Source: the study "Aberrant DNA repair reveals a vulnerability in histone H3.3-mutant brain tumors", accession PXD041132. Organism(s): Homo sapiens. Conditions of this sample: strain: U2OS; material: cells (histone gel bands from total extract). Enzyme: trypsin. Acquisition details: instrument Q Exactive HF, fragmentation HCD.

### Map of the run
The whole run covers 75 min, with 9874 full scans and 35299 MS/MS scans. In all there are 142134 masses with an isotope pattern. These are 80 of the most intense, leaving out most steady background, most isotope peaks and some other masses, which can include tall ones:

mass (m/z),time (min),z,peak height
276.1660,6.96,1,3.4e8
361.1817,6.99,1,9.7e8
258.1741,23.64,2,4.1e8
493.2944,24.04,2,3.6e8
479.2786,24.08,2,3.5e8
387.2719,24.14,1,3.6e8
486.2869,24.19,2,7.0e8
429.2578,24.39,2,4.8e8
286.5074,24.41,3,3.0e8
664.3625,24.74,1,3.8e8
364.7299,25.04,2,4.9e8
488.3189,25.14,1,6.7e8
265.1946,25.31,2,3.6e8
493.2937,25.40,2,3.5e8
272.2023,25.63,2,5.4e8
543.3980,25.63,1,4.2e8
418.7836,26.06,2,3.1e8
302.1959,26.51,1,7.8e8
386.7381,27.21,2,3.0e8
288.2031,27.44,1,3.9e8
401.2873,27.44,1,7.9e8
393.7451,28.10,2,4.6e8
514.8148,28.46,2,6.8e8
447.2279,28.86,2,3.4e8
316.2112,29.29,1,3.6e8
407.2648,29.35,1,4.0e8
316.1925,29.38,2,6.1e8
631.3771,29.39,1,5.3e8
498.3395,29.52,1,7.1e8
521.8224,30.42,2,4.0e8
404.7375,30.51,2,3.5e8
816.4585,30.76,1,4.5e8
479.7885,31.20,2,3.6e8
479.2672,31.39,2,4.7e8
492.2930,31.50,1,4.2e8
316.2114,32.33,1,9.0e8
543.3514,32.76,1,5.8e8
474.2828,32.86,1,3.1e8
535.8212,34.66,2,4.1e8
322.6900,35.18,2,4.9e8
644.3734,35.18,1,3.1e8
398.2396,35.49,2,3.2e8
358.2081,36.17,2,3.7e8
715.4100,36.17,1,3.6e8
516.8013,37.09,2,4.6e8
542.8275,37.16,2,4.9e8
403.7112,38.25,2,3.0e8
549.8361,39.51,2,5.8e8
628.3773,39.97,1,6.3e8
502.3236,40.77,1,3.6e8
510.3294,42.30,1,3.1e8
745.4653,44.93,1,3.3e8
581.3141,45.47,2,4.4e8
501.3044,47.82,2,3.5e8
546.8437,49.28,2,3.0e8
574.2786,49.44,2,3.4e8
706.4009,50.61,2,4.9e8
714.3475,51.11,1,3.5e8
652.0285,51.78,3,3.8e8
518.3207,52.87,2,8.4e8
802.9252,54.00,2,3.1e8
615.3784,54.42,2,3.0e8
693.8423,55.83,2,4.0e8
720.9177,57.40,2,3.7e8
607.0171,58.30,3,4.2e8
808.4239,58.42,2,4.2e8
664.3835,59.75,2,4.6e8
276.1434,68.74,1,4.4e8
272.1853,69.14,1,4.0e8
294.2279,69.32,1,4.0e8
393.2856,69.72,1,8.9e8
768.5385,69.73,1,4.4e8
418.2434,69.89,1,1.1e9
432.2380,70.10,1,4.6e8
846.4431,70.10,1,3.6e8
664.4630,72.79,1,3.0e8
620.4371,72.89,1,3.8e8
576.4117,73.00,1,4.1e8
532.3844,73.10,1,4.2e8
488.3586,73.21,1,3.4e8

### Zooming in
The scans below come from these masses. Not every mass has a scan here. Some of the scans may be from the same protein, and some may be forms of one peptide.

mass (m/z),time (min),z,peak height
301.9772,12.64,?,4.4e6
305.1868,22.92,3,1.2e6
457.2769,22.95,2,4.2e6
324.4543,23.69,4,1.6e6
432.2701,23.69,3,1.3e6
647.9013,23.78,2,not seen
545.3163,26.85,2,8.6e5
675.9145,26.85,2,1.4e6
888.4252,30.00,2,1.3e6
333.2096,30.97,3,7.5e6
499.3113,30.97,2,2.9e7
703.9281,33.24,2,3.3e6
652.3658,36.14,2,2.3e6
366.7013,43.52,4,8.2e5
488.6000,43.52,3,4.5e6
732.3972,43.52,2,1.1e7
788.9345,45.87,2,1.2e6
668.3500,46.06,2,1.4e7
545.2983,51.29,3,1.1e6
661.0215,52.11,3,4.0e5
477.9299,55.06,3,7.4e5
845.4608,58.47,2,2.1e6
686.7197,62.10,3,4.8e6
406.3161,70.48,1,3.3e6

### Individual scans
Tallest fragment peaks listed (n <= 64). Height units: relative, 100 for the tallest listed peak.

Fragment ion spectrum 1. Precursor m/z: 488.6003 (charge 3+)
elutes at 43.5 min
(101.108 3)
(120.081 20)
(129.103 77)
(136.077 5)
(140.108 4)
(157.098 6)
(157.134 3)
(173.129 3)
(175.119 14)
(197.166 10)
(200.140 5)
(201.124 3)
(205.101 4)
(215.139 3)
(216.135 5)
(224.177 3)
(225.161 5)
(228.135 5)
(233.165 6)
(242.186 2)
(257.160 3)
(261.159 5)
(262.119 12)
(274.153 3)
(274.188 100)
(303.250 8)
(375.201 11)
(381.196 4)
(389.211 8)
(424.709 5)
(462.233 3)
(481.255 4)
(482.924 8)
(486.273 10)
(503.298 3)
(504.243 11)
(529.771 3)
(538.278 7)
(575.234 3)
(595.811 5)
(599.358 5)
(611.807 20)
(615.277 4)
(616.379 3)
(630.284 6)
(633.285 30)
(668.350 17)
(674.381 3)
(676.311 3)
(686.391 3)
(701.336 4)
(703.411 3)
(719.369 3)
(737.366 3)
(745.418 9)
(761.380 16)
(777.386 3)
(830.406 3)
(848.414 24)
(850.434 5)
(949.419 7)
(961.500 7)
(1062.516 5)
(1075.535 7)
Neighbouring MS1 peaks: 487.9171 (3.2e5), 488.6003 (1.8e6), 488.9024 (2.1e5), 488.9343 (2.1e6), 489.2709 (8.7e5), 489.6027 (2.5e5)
Peak identities:
175.12 → y_1+ +R
274.19 → y_2+ +V
389.21 → y_3+ +D
504.24 → y_4+ +D
633.29 → y_5+ +E
761.38 → y_6+ +K
381.20 → y_6++
848.41 → y_7+ +S
424.71 → y_7++
961.50 → y_8+ +L
481.26 → y_8++
1075.54 → y_9+ +N
538.28 → y_9++
611.81 → y_10++ +F
668.35 → y_11++ +L
242.19 → b_2+ +KL
503.30 → b_4+ +FN
616.38 → b_5+ +L
703.41 → b_6+ +S
595.81 → b_10++
257.16 → y_2-NH3+
615.28 → y_5-H2O+
830.41 → y_7-H2O+
224.18 → b_2-H2O+
225.16 → b_2-NH3+
486.27 → b_4-NH3+
599.36 → b_5-NH3+
686.39 → b_6-NH3+
101.11 → a_1+
482.92 → precursor-NH3+++
173.13 → int. LS-CO
200.14 → int. NL-CO
201.12 → int. LS
216.14 → int. SK
228.14 → int. NL
233.17 → int. LF-CO
261.16 → int. LF
262.12 → int. FN
375.20 → int. LFN
462.23 → int. FNLS
120.08 → F immonium
Likeliest peptide: KLFNLSKEDDVR
Estimated probability: 0.99
Source protein: Small ribosomal subunit protein eS6 (RPS6, P62753)

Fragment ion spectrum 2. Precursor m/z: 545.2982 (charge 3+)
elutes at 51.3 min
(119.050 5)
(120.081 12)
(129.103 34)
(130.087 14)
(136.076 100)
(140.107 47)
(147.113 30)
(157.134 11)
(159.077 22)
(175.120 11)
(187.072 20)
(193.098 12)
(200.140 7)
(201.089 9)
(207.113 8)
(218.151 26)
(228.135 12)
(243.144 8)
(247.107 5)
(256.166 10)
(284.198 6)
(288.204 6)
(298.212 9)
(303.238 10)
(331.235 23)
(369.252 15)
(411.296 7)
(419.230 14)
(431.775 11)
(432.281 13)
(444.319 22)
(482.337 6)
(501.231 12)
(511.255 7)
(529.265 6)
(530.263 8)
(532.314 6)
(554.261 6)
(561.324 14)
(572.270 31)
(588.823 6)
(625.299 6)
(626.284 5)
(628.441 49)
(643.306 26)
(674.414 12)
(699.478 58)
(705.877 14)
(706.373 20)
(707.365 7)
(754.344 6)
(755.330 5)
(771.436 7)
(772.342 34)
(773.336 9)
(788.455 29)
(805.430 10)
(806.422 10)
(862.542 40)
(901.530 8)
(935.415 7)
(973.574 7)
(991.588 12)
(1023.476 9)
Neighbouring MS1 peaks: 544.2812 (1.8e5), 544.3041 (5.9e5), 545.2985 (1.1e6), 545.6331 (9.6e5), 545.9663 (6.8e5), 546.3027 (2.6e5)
Peak identities:
147.11 → y_1+ +K
218.15 → y_2+ +A
331.24 → y_3+ +L
444.32 → y_4+ +L
628.44 → y_5+ +K[Propionyl]
699.48 → y_6+ +A
862.54 → y_7+ +Y
431.78 → y_7++
991.59 → y_8+ +E
243.14 → b_2+ +NK
501.23 → b_4+ +EE
572.27 → b_5+ +A
643.31 → b_6+ +A
772.34 → b_7+ +E
935.42 → b_8+ +Y
129.10 → y_1-H2O+
130.09 → y_1-NH3+
200.14 → y_2-H2O+
973.57 → y_8-H2O+
554.26 → b_5-H2O+
625.30 → b_6-H2O+
626.28 → b_6-NH3+
754.34 → b_7-H2O+
755.33 → b_7-NH3+
201.09 → int. EA
256.17 → int. AK[Propionyl]
298.21 → int. K[Propionyl]L
369.25 → int. AK[Propionyl]L
411.30 → int. K[Propionyl]LL
419.23 → int. YAK[Propionyl]
482.34 → int. AK[Propionyl]LL
532.31 → int. YAK[Propionyl]L
136.08 → Y immonium
Likeliest peptide: NKEEAAEYAK[Propionyl]LLAK
Estimated probability: 0.90
Source protein: Small ribosomal subunit protein eS6 (RPS6, P62753)

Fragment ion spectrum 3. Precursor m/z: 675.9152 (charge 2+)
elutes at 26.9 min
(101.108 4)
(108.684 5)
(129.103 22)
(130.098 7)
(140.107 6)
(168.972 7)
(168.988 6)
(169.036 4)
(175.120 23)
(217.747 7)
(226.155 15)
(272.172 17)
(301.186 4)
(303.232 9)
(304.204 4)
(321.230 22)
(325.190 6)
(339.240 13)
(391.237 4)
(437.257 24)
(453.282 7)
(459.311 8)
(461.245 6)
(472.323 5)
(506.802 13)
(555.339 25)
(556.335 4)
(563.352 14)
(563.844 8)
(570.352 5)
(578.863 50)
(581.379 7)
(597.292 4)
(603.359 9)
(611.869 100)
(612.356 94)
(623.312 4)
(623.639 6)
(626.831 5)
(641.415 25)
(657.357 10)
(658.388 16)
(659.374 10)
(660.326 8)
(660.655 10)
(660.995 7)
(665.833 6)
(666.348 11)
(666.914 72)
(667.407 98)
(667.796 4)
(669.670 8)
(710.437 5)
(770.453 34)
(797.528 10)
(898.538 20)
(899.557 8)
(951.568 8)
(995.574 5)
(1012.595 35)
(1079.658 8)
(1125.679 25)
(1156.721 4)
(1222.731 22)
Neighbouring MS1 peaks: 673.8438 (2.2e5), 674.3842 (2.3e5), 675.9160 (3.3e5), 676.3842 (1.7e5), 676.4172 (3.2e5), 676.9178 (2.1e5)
Peak identities:
175.12 → y_1+ +R
272.17 → y_2+ +P
641.42 → y_5+ +GK[Propionyl]K
770.45 → y_6+ +E
898.54 → y_7+ +K
1012.60 → y_8+ +N
506.80 → y_8++
1125.68 → y_9+ +L
1222.73 → y_10+ +P
611.87 → y_10++
226.16 → b_2+ +KP
339.24 → b_3+ +L
453.28 → b_4+ +N
581.38 → b_5+ +K
951.57 → b_8+ +EGK[Propionyl]
1079.66 → b_9+ +K
995.57 → y_8-NH3+
603.36 → y_10-NH3++
321.23 → b_3-H2O+
101.11 → a_1+
666.91 → precursor-H2O++
667.41 → precursor-NH3++
325.19 → int. PLN
Likeliest peptide: KPLNKEGK[Propionyl]KPR
Estimated probability: 0.80
Close rivals: KPLNKEGKK[Propionyl]PR (prob. 0.10)
These differ only in where the modification sits.
Source protein: Small ribosomal subunit protein eS6 (RPS6, P62753)

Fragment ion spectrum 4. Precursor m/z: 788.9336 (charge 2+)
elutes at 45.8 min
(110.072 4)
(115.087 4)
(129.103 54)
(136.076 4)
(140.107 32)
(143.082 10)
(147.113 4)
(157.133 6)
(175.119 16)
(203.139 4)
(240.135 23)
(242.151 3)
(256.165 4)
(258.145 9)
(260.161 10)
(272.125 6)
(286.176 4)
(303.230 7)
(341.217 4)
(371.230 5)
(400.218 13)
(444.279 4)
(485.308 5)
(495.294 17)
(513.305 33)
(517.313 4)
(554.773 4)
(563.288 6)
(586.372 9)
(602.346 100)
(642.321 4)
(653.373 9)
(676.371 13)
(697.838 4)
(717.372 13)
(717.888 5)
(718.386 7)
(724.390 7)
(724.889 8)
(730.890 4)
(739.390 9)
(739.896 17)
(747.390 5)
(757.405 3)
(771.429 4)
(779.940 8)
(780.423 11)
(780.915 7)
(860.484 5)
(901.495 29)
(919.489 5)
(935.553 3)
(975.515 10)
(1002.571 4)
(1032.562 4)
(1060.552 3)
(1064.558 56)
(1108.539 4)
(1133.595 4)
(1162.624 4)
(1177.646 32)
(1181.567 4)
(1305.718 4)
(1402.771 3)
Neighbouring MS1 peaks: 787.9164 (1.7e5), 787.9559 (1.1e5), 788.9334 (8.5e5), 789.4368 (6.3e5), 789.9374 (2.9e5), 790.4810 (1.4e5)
Peak identities:
175.12 → y_1+ +R
602.35 → y_5+
717.37 → y_6+ +D
901.50 → y_8+ +LA
1064.56 → y_9+ +Y
1177.65 → y_10+ +L
653.37 → y_11++ +K
717.89 → y_12++ +E
143.08 → b_2+ +AA
272.13 → b_3+ +E
400.22 → b_4+ +K
513.31 → b_5+ +L
676.37 → b_6+ +Y
860.48 → b_8+ +LA
975.52 → b_9+ +D
495.29 → b_5-H2O+
115.09 → a_2+
485.31 → a_5+
780.42 → precursor-NH3++
240.14 → int. EK-H2O
258.15 → int. EK
371.23 → int. EKL
136.08 → Y immonium
718.39 → y_12++ isotope
Likeliest peptide: AAEKLYLADPMKAR
Estimated probability: 0.99
Source protein: Signal recognition particle 9 kDa protein (SRP9, P49458)

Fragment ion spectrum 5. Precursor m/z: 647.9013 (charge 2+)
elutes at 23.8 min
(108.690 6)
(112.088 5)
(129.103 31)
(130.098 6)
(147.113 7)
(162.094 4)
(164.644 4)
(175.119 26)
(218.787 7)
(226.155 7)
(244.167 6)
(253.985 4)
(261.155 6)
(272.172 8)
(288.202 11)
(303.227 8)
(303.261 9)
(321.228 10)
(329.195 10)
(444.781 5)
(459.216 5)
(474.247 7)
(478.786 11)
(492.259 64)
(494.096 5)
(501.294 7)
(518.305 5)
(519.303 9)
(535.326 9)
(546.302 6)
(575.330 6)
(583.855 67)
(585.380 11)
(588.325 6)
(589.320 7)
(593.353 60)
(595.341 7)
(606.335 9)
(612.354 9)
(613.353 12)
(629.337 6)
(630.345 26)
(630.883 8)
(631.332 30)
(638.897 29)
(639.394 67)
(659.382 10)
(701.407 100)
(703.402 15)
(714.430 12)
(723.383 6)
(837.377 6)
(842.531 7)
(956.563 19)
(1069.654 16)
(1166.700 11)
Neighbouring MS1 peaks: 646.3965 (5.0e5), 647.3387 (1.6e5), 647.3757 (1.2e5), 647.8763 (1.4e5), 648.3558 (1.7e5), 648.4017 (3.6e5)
Peak identities:
175.12 → y_1+ +R
272.17 → y_2+ +P
585.38 → y_5+ +GKK
714.43 → y_6+ +E
956.56 → y_8+ +NK
478.79 → y_8++
1069.65 → y_9+ +L
535.33 → y_9++
1166.70 → y_10+ +P
583.86 → y_10++
226.16 → b_2+ +KP
321.23 → b_3-H2O+
638.90 → precursor-H2O++
639.39 → precursor-NH3++
112.09 → R-NH3 immonium
Likeliest peptide: KPLNKEGKKPR
Estimated probability: 0.99
Source protein: Small ribosomal subunit protein eS6 (RPS6, P62753)

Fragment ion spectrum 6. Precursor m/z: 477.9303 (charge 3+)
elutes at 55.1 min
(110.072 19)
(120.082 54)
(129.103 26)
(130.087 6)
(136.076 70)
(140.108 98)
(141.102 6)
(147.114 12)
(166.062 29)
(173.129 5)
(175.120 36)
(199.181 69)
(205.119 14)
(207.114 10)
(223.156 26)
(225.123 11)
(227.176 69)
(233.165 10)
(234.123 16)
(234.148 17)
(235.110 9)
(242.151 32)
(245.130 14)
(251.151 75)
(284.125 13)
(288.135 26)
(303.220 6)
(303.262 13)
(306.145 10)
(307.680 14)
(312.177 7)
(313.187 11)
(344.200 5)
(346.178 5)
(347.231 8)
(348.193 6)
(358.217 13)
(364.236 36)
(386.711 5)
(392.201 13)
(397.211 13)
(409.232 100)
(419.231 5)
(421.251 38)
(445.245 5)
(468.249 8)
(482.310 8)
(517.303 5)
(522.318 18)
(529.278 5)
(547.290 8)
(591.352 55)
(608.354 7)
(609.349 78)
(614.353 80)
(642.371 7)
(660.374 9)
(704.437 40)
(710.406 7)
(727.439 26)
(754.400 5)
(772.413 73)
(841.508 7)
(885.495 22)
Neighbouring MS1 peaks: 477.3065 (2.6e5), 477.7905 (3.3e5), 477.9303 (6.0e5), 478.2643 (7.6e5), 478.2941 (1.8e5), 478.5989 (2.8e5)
Peak identities:
175.12 → y_1+ +R
312.18 → y_2+ +H
409.23 → y_3+ +P
205.12 → y_3++
522.32 → y_4+ +L
609.35 → y_5+ +S
772.41 → y_6+ +Y
386.71 → y_6++
885.50 → y_7+ +L
242.15 → b_2+ +GK[Propionyl]
313.19 → b_3+ +A
547.29 → b_5+ +SF
660.37 → b_6+ +L
392.20 → y_3-NH3+
754.40 → y_6-H2O+
225.12 → b_2-NH3+
529.28 → b_5-H2O+
642.37 → b_6-H2O+
288.14 → int. ASF-H2O
306.15 → int. ASF
348.19 → int. SFL
419.23 → int. ASFL
110.07 → H immonium
120.08 → F immonium
136.08 → Y immonium
Likeliest peptide: GK[Propionyl]ASFLYSLPHR
Estimated probability: 0.85
Source protein: DNA damage-binding protein 2 (DDB2, Q92466)

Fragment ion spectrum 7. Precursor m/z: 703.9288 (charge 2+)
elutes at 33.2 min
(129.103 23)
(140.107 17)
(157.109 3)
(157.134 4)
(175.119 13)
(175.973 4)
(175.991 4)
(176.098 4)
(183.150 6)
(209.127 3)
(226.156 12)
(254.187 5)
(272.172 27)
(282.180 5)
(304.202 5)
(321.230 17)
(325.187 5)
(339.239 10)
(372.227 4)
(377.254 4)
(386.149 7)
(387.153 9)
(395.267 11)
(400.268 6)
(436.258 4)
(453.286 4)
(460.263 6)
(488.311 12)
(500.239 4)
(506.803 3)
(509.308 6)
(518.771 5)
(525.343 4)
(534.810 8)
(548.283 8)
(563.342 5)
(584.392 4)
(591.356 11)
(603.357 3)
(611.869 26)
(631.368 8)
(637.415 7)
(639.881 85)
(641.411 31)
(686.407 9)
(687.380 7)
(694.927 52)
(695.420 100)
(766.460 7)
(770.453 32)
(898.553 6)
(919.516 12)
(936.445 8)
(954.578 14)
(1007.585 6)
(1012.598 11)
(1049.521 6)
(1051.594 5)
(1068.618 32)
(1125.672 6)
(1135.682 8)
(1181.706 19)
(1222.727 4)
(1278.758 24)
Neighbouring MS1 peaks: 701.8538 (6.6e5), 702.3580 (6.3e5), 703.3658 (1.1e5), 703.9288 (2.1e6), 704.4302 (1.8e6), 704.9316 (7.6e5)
Against scan 5, the neutral mass is about 112.06 Da heavier. The peaks in common include scan 5's b_2+, y_1+ and y_2+. Shifted by that mass, divided by the ion's charge: that scan's y_8+ to 1068.62, y_8++ to 534.81, y_9+ to 1181.71, y_9++ to 591.36, y_10+ to 1278.76.
Peak identities:
175.12 → y_1+ +R
272.17 → y_2+ +P
400.27 → y_3+ +K
584.39 → y_4+ +K[Propionyl]
641.41 → y_5+ +G
770.45 → y_6+ +E
954.58 → y_7+ +K[Propionyl]
1068.62 → y_8+ +N
534.81 → y_8++
1181.71 → y_9+ +L
591.36 → y_9++
1278.76 → y_10+ +P
639.88 → y_10++
226.16 → b_2+ +KP
339.24 → b_3+ +L
453.29 → b_4+ +N
1007.59 → b_8+
1135.68 → b_9+ +K
157.11 → y_1-H2O+
1051.59 → y_8-NH3+
631.37 → y_10-NH3++
209.13 → b_2-NH3+
321.23 → b_3-H2O+
436.26 → b_4-NH3+
694.93 → precursor-H2O++
695.42 → precursor-NH3++
325.19 → int. PLN
509.31 → int. PLNK[Propionyl]
Likeliest peptide: KPLNK[Propionyl]EGK[Propionyl]KPR
Estimated probability: 0.90
Source protein: Small ribosomal subunit protein eS6 (RPS6, P62753)

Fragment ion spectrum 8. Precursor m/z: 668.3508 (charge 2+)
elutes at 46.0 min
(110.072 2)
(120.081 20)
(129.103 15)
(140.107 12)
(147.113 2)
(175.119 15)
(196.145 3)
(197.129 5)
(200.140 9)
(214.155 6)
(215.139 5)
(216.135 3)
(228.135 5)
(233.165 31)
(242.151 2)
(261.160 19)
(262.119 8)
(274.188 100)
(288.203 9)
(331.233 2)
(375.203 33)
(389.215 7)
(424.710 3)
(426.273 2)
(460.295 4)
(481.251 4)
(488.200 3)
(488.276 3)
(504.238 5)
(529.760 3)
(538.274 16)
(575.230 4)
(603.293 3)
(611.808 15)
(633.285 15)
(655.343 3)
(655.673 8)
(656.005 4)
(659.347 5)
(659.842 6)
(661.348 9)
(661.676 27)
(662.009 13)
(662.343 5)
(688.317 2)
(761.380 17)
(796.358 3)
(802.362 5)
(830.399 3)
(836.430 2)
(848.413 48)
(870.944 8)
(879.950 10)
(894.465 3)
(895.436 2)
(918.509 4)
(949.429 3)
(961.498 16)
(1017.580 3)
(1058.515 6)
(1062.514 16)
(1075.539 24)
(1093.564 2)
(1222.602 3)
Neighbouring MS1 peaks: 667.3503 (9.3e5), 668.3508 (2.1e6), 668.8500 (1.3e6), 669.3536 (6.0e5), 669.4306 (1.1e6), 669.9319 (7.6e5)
Relative to scan 1, this peptide measures about 128.09 Da lighter. Shared peaks include scan 1's y_6+, y_7+, y_7++, y_8+, y_8++, y_9+, y_9++ and y_10++. Shifted by that mass: that scan's b_4+ to 375.20 (b_3+ here).
Peak identities:
175.12 → y_1+ +R
274.19 → y_2+ +V
389.22 → y_3+ +D
504.24 → y_4+ +D
633.29 → y_5+ +E
761.38 → y_6+ +K
848.41 → y_7+ +S
424.71 → y_7++
961.50 → y_8+ +L
481.25 → y_8++
1075.54 → y_9+ +N
538.27 → y_9++
1222.60 → y_10+ +F
611.81 → y_10++
261.16 → b_2+ +LF
375.20 → b_3+ +N
1062.51 → b_9+
830.40 → y_7-H2O+
1058.52 → y_9-NH3+
529.76 → y_9-NH3++
603.29 → y_10-NH3++
233.17 → a_2+
659.35 → precursor-H2O++
659.84 → precursor-NH3++
200.14 → int. NL-CO
216.14 → int. SK
228.14 → int. NL
262.12 → int. FN
488.20 → int. KEDD
120.08 → F immonium
Likeliest peptide: LFNLSKEDDVR
Estimated probability: 0.99
Source protein: Small ribosomal subunit protein eS6 (RPS6, P62753)

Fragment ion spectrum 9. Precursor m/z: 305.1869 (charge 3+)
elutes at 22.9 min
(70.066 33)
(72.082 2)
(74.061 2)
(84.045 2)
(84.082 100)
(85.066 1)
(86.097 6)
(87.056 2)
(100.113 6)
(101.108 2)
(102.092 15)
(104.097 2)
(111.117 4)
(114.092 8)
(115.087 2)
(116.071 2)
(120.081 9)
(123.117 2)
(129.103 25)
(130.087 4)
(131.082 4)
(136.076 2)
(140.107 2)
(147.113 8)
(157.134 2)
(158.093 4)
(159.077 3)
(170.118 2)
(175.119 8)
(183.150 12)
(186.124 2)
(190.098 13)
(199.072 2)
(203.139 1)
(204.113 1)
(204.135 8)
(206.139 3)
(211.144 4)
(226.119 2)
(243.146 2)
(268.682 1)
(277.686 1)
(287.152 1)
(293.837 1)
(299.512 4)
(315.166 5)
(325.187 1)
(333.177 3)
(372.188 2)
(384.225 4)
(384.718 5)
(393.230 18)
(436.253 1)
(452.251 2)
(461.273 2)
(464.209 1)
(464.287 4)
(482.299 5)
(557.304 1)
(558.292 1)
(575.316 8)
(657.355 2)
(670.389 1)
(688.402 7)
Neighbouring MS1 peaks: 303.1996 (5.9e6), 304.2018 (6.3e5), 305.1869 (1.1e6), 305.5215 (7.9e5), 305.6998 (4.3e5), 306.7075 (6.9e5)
Compared with scan 5, this peptide measures about 381.25 Da lighter. Shifted by that mass, divided by the ion's charge: scan 5's y_5+ to 204.14 (y_2+ here), y_6+ to 333.18 (y_3+ here), y_8+ to 575.32 (y_5+ here), y_9+ to 688.40 (y_6+ here), y_10++ to 393.23 (y_7++ here).
Peak identities:
147.11 → y_1+ +K
74.06 → y_1++
204.14 → y_2+ +G
333.18 → y_3+ +E
461.27 → y_4+ +K
575.32 → y_5+ +N
688.40 → y_6+ +L
393.23 → y_7++ +P
384.23 → b_7++
129.10 → y_1-H2O+
130.09 → y_1-NH3+
186.12 → y_2-H2O+
315.17 → y_3-H2O+
557.30 → y_5-H2O+
558.29 → y_5-NH3+
670.39 → y_6-H2O+
384.72 → y_7-NH3++
436.25 → b_4-NH3+
101.11 → a_1+
299.51 → precursor-NH3+++
325.19 → int. PLN
372.19 → int. NKE
70.07 → P immonium
84.05 → E-H2O immonium
84.08 → K-NH3 immonium
86.10 → L/I immonium
87.06 → N immonium
Likeliest peptide: KPLNKEGK
Estimated probability: 0.99
Source protein: Small ribosomal subunit protein eS6 (RPS6, P62753)

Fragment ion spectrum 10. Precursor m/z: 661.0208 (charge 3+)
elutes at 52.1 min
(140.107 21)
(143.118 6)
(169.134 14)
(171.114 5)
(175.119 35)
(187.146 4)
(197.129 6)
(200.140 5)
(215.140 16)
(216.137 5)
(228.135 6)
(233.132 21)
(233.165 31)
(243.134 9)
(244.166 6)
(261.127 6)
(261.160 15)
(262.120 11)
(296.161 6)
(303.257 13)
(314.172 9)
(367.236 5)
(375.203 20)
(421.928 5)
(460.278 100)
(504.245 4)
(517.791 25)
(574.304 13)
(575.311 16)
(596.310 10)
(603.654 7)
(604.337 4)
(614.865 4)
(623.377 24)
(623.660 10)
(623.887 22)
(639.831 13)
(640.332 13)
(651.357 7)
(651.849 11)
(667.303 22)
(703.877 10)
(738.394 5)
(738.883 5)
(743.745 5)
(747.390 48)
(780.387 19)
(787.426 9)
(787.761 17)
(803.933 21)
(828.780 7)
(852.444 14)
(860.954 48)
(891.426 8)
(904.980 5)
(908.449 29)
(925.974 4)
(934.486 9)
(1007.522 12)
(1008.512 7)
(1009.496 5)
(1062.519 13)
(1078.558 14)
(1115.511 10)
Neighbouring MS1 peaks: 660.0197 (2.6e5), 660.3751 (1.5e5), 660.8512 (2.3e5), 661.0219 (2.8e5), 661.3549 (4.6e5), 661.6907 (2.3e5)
Relative to scan 8, this peptide measures about 645.35 Da heavier. Shared peaks include that scan's b_2+, b_3+, b_9+ and y_1+. Moved by the same mass, divided by the ion's charge: scan 8's y_7++ to 747.39 (y_12++ here), y_8++ to 803.93 (y_13++ here), y_9++ to 860.95 (y_14++ here), y_10++ to 934.49 (y_15++ here).
Peak identities:
175.12 → y_1+ +R
460.28 → y_7++
517.79 → y_8++ +D
639.83 → y_10++ +ED
703.88 → y_11++ +K
747.39 → y_12++ +S
803.93 → y_13++ +L
860.95 → y_14++ +N
574.30 → y_14+++
934.49 → y_15++ +F
261.16 → b_2+ +LF
375.20 → b_3+ +N
1062.52 → b_9+
738.88 → y_12-NH3++
852.44 → y_14-NH3++
925.97 → y_15-NH3++
233.17 → a_2+
200.14 → int. NL-CO
228.14 → int. NL
262.12 → int. FN
640.33 → y_10++ isotope
Likeliest peptide: LFNLSKEDDVRQYVVR
Estimated probability: 0.99
Source protein: Small ribosomal subunit protein eS6 (RPS6, P62753)

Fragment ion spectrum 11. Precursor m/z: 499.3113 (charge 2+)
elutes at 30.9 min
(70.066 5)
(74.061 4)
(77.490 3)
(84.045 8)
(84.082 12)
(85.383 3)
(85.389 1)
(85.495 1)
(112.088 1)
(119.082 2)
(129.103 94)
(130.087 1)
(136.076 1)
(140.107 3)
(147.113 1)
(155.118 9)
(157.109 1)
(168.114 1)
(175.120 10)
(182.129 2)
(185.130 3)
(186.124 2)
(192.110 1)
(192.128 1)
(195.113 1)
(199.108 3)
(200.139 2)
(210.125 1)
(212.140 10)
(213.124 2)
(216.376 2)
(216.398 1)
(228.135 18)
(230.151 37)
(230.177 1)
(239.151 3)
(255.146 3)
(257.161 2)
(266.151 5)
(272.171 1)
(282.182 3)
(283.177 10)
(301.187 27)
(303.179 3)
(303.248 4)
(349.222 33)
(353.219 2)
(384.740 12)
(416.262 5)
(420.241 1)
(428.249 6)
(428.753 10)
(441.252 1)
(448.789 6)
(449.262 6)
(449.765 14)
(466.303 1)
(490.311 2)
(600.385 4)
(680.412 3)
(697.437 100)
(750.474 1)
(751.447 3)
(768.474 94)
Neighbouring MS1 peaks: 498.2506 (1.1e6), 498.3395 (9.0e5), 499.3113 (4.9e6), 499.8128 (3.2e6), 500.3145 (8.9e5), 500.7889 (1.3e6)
Peak identities:
175.12 → y_1+ +R
303.18 → y_2+ +Q
416.26 → y_3+ +I
600.39 → y_4+ +K[Propionyl]
697.44 → y_5+ +P
349.22 → y_5++
768.47 → y_6+ +A
384.74 → y_6++
448.79 → y_7++ +K
230.15 → b_2+ +TK
301.19 → b_3+ +A
157.11 → y_1-H2O+
680.41 → y_5-NH3+
751.45 → y_6-NH3+
212.14 → b_2-H2O+
213.12 → b_2-NH3+
283.18 → b_3-H2O+
74.06 → a_1+
490.31 → precursor-H2O++
200.14 → int. KA
282.18 → int. PK[Propionyl]
353.22 → int. APK[Propionyl]
466.30 → int. APK[Propionyl]I
70.07 → P immonium
84.05 → Q-NH3 immonium
84.08 → K-NH3 immonium
112.09 → R-NH3 immonium
Likeliest peptide: TKAPK[Propionyl]IQR
Estimated probability: 0.90
Source protein: Small ribosomal subunit protein eS6 (RPS6, P62753)

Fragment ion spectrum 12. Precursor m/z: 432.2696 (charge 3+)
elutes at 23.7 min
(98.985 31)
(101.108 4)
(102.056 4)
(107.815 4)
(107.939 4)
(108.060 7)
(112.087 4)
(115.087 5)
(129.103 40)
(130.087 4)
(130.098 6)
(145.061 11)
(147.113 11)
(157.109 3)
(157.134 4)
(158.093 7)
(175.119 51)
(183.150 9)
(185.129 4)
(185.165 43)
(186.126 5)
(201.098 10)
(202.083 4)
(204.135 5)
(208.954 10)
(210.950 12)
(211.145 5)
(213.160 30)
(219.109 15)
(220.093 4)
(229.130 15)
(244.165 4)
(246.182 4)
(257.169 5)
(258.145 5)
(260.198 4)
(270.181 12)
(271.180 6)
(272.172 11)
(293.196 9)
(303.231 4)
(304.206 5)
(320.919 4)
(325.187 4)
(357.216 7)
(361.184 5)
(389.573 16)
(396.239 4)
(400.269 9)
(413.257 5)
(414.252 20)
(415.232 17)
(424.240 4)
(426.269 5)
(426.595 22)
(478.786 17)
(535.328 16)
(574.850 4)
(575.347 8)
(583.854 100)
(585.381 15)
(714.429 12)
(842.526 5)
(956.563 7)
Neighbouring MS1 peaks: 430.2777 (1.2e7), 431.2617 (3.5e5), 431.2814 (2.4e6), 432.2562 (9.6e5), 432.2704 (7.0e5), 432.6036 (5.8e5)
Same neutral mass as scan 5, at another charge and at about the same time. Recurring here: scan 5's y_1+, y_2+, y_5+, y_6+, y_8+, y_8++, y_9++ and y_10++.
Peak identities:
175.12 → y_1+ +R
272.17 → y_2+ +P
400.27 → y_3+ +K
585.38 → y_5+ +GK
293.20 → y_5++
714.43 → y_6+ +E
842.53 → y_7+ +K
956.56 → y_8+ +N
478.79 → y_8++
535.33 → y_9++ +L
583.85 → y_10++ +P
389.57 → y_10+++
157.11 → y_1-H2O+
158.09 → y_1-NH3+
574.85 → y_10-H2O++
575.35 → y_10-NH3++
101.11 → a_1+
426.27 → precursor-H2O+++
426.60 → precursor-NH3+++
183.15 → int. PL-CO
186.13 → int. GK
211.15 → int. PL
258.15 → int. KE
325.19 → int. PLN
102.06 → E immonium
112.09 → R-NH3 immonium
Likeliest peptide: KPLNKEGKKPR
Estimated probability: 0.99
Source protein: Small ribosomal subunit protein eS6 (RPS6, P62753)

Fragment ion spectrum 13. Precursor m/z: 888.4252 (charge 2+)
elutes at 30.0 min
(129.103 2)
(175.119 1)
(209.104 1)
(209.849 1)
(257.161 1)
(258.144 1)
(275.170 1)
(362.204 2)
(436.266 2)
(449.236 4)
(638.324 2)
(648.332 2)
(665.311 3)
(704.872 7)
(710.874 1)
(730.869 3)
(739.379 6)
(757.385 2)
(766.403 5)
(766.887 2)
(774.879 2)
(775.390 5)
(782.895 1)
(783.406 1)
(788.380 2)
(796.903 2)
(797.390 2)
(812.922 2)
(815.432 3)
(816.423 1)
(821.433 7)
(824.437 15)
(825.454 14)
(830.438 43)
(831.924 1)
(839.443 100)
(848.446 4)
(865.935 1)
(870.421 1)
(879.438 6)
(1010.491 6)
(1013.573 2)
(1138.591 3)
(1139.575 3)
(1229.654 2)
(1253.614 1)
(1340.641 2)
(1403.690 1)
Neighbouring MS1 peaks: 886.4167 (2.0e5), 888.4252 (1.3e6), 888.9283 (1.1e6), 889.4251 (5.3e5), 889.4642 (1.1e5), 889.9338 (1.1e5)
Peak identities:
275.17 → y_2+ +QK
362.20 → y_3+ +S
449.24 → y_4+ +S
665.31 → y_6+ +SE
648.33 → y_12++
704.87 → y_13++ +L
788.38 → y_14++ +S[Phospho]
129.10 → y_1-H2O+
257.16 → y_2-H2O+
258.14 → y_2-NH3+
775.39 → y_7-H2O+
739.38 → y_14-H3PO4++
782.90 → y_15-H3PO4++
1013.57 → b_10-H3PO4+
1229.65 → b_12-H3PO4+
839.44 → precursor-H3PO4++
Likeliest peptide: LSS[Phospho]LRASTSKSESSQK
Estimated probability: 0.85
Source protein: Small ribosomal subunit protein eS6 (RPS6, P62753)

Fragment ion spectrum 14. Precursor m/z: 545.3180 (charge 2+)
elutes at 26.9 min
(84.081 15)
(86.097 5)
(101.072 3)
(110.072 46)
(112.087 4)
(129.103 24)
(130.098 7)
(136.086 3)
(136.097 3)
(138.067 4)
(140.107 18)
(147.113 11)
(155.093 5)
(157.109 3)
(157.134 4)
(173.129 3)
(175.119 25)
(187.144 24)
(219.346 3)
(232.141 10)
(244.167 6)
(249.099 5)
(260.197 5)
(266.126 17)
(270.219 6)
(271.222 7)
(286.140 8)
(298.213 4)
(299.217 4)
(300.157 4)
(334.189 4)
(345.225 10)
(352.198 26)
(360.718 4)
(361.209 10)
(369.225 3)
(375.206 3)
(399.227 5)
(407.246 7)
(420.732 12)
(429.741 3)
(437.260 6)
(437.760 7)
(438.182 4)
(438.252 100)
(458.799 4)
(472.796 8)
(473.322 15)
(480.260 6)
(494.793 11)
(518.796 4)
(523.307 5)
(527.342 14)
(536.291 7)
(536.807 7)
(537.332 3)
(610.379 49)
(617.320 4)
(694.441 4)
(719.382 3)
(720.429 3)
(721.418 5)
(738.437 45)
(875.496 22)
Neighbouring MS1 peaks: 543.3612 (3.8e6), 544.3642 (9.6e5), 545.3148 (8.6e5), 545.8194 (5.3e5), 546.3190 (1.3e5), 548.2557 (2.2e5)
Peak identities:
175.12 → y_1+ +R
232.14 → y_2+ +G
345.23 → y_3+ +L
473.32 → y_4+ +K
610.38 → y_5+ +H
738.44 → y_6+ +Q
875.50 → y_7+ +H
438.25 → y_7++
494.79 → y_8++ +L
352.20 → b_3+ +TLH
480.26 → b_4+ +Q
617.32 → b_5+ +H
157.11 → y_1-H2O+
721.42 → y_6-NH3+
361.21 → y_6-NH3++
429.74 → y_7-NH3++
334.19 → b_3-H2O+
300.16 → b_5-H2O++
187.14 → a_2+
536.81 → precursor-NH3++
266.13 → int. HQ
84.08 → K-NH3 immonium
86.10 → L/I immonium
101.07 → Q immonium
110.07 → H immonium
112.09 → R-NH3 immonium
Likeliest peptide: TLHQHKLGR
Estimated probability: 0.99
Source protein: DNA damage-binding protein 2 (DDB2, Q92466)

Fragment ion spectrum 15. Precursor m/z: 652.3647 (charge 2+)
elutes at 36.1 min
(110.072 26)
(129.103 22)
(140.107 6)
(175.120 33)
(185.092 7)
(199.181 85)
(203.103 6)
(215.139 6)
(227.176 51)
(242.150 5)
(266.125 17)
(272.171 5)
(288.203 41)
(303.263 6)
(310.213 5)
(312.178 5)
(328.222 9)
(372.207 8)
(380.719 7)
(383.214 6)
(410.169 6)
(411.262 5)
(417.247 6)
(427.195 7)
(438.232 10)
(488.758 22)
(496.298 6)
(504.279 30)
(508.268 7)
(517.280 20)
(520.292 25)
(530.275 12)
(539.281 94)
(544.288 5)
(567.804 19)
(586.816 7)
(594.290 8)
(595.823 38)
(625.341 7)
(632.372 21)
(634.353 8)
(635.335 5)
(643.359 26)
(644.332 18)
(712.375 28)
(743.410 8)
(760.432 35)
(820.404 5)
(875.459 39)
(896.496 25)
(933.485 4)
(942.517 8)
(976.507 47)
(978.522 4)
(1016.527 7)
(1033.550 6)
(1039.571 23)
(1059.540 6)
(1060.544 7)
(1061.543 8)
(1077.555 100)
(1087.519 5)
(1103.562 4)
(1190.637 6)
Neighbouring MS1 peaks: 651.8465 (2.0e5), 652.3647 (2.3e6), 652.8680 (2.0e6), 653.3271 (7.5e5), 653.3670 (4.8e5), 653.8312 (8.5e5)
Peak identities:
175.12 → y_1+ +R
288.20 → y_2+ +I
417.25 → y_3+ +E
504.28 → y_4+ +S
632.37 → y_5+ +K
760.43 → y_6+ +Q
380.72 → y_6++
875.46 → y_7+ +D
438.23 → y_7++
976.51 → y_8+ +T
488.76 → y_8++
1077.56 → y_9+ +T
539.28 → y_9++
1190.64 → y_10+ +L
595.82 → y_10++
227.18 → b_2+ +LL
328.22 → b_3+ +T
1016.53 → b_9+
743.41 → y_6-NH3+
372.21 → y_6-NH3++
1059.54 → y_9-H2O+
530.28 → y_9-H2O++
586.82 → y_10-H2O++
310.21 → b_3-H2O+
411.26 → b_4-H2O+
199.18 → a_2+
643.36 → precursor-H2O++
185.09 → int. TT-H2O
203.10 → int. TT
215.14 → int. LT
1060.54 → y_9-H2O+ isotope
1061.54 → y_9-H2O+ 2nd isotope
Likeliest peptide: LLTTDQKSEIR
Estimated probability: 0.99
Source protein: DNA damage-binding protein 2 (DDB2, Q92466)

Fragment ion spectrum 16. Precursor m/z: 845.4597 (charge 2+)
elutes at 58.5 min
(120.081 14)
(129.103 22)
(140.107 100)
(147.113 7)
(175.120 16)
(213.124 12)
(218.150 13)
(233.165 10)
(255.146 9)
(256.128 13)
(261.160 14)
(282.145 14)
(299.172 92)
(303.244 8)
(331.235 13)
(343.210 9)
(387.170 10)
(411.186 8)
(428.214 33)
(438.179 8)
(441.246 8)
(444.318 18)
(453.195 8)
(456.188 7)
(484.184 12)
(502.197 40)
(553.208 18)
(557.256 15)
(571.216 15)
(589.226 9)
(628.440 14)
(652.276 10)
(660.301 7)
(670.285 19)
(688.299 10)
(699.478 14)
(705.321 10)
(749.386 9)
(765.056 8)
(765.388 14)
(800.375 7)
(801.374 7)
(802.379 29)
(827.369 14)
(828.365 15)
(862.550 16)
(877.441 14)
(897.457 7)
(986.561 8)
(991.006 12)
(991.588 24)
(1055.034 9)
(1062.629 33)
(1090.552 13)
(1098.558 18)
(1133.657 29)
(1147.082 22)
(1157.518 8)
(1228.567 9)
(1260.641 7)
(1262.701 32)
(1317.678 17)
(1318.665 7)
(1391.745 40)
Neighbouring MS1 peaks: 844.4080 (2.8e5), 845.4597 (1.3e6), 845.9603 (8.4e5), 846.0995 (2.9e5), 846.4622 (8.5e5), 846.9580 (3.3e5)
Compared with scan 2, this peptide measures about 56.03 Da heavier. Shared peaks include that scan's y_1+, y_2+, y_3+, y_4+, y_5+, y_6+, y_7+ and y_8+. Shifted by that mass: that scan's b_2+ to 299.17, b_4+ to 557.26, b_7+ to 828.37.
Peak identities:
147.11 → y_1+ +K
218.15 → y_2+ +A
331.24 → y_3+ +L
444.32 → y_4+ +L
628.44 → y_5+ +K[Propionyl]
699.48 → y_6+ +A
862.55 → y_7+ +Y
991.59 → y_8+ +E
1062.63 → y_9+ +A
1133.66 → y_10+ +A
1262.70 → y_11+ +E
1391.75 → y_12+ +E
299.17 → b_2+ +NK[Propionyl]
428.21 → b_3+ +E
557.26 → b_4+ +E
828.37 → b_7+ +AAE
129.10 → y_1-H2O+
282.15 → b_2-NH3+
411.19 → b_3-NH3+
800.38 → a_7+
801.37 → a_7+ isotope
Likeliest peptide: NK[Propionyl]EEAAEYAK[Propionyl]LLAK
Estimated probability: 0.90
Source protein: Small ribosomal subunit protein eS6 (RPS6, P62753)

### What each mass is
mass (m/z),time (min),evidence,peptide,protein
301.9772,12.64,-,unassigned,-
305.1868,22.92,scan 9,KPLNKEGK,RPS6
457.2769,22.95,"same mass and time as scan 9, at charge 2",KPLNKEGK,RPS6
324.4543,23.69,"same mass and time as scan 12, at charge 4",KPLNKEGKKPR,RPS6
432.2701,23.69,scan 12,KPLNKEGKKPR,RPS6
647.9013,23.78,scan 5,KPLNKEGKKPR,RPS6
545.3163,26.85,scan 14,TLHQHKLGR,DDB2
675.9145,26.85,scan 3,KPLNKEGK[Propionyl]KPR (site uncertain),RPS6
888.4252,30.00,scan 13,LSS[Phospho]LRASTSKSESSQK,RPS6
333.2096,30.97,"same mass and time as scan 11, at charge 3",TKAPK[Propionyl]IQR,RPS6
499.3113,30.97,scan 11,TKAPK[Propionyl]IQR,RPS6
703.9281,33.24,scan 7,KPLNK[Propionyl]EGK[Propionyl]KPR,RPS6
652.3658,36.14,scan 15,LLTTDQKSEIR,DDB2
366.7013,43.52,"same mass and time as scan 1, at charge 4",KLFNLSKEDDVR,RPS6
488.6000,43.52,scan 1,KLFNLSKEDDVR,RPS6
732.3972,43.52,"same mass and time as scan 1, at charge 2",KLFNLSKEDDVR,RPS6
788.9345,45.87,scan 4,AAEKLYLADPMKAR,SRP9
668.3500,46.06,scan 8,LFNLSKEDDVR,RPS6
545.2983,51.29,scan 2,NKEEAAEYAK[Propionyl]LLAK,RPS6
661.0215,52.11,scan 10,LFNLSKEDDVRQYVVR,RPS6
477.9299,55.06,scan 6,GK[Propionyl]ASFLYSLPHR,DDB2
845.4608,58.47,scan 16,NK[Propionyl]EEAAEYAK[Propionyl]LLAK,RPS6
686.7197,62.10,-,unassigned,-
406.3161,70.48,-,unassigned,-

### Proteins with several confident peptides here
- Scans 1, 2, 3, 5, 7, 8, 9, 10, 11, 12, 13 and 16: 8 peptides of Small ribosomal subunit protein eS6 (RPS6, P62753). These scans cover residues 143-178, 202-215 and 234-249 of its 249 residues.
- Scans 6, 14 and 15: 3 peptides of DNA damage-binding protein 2 (DDB2, Q92466). These scans cover residues 72-80, 277-288 and 303-313 of its 427 residues.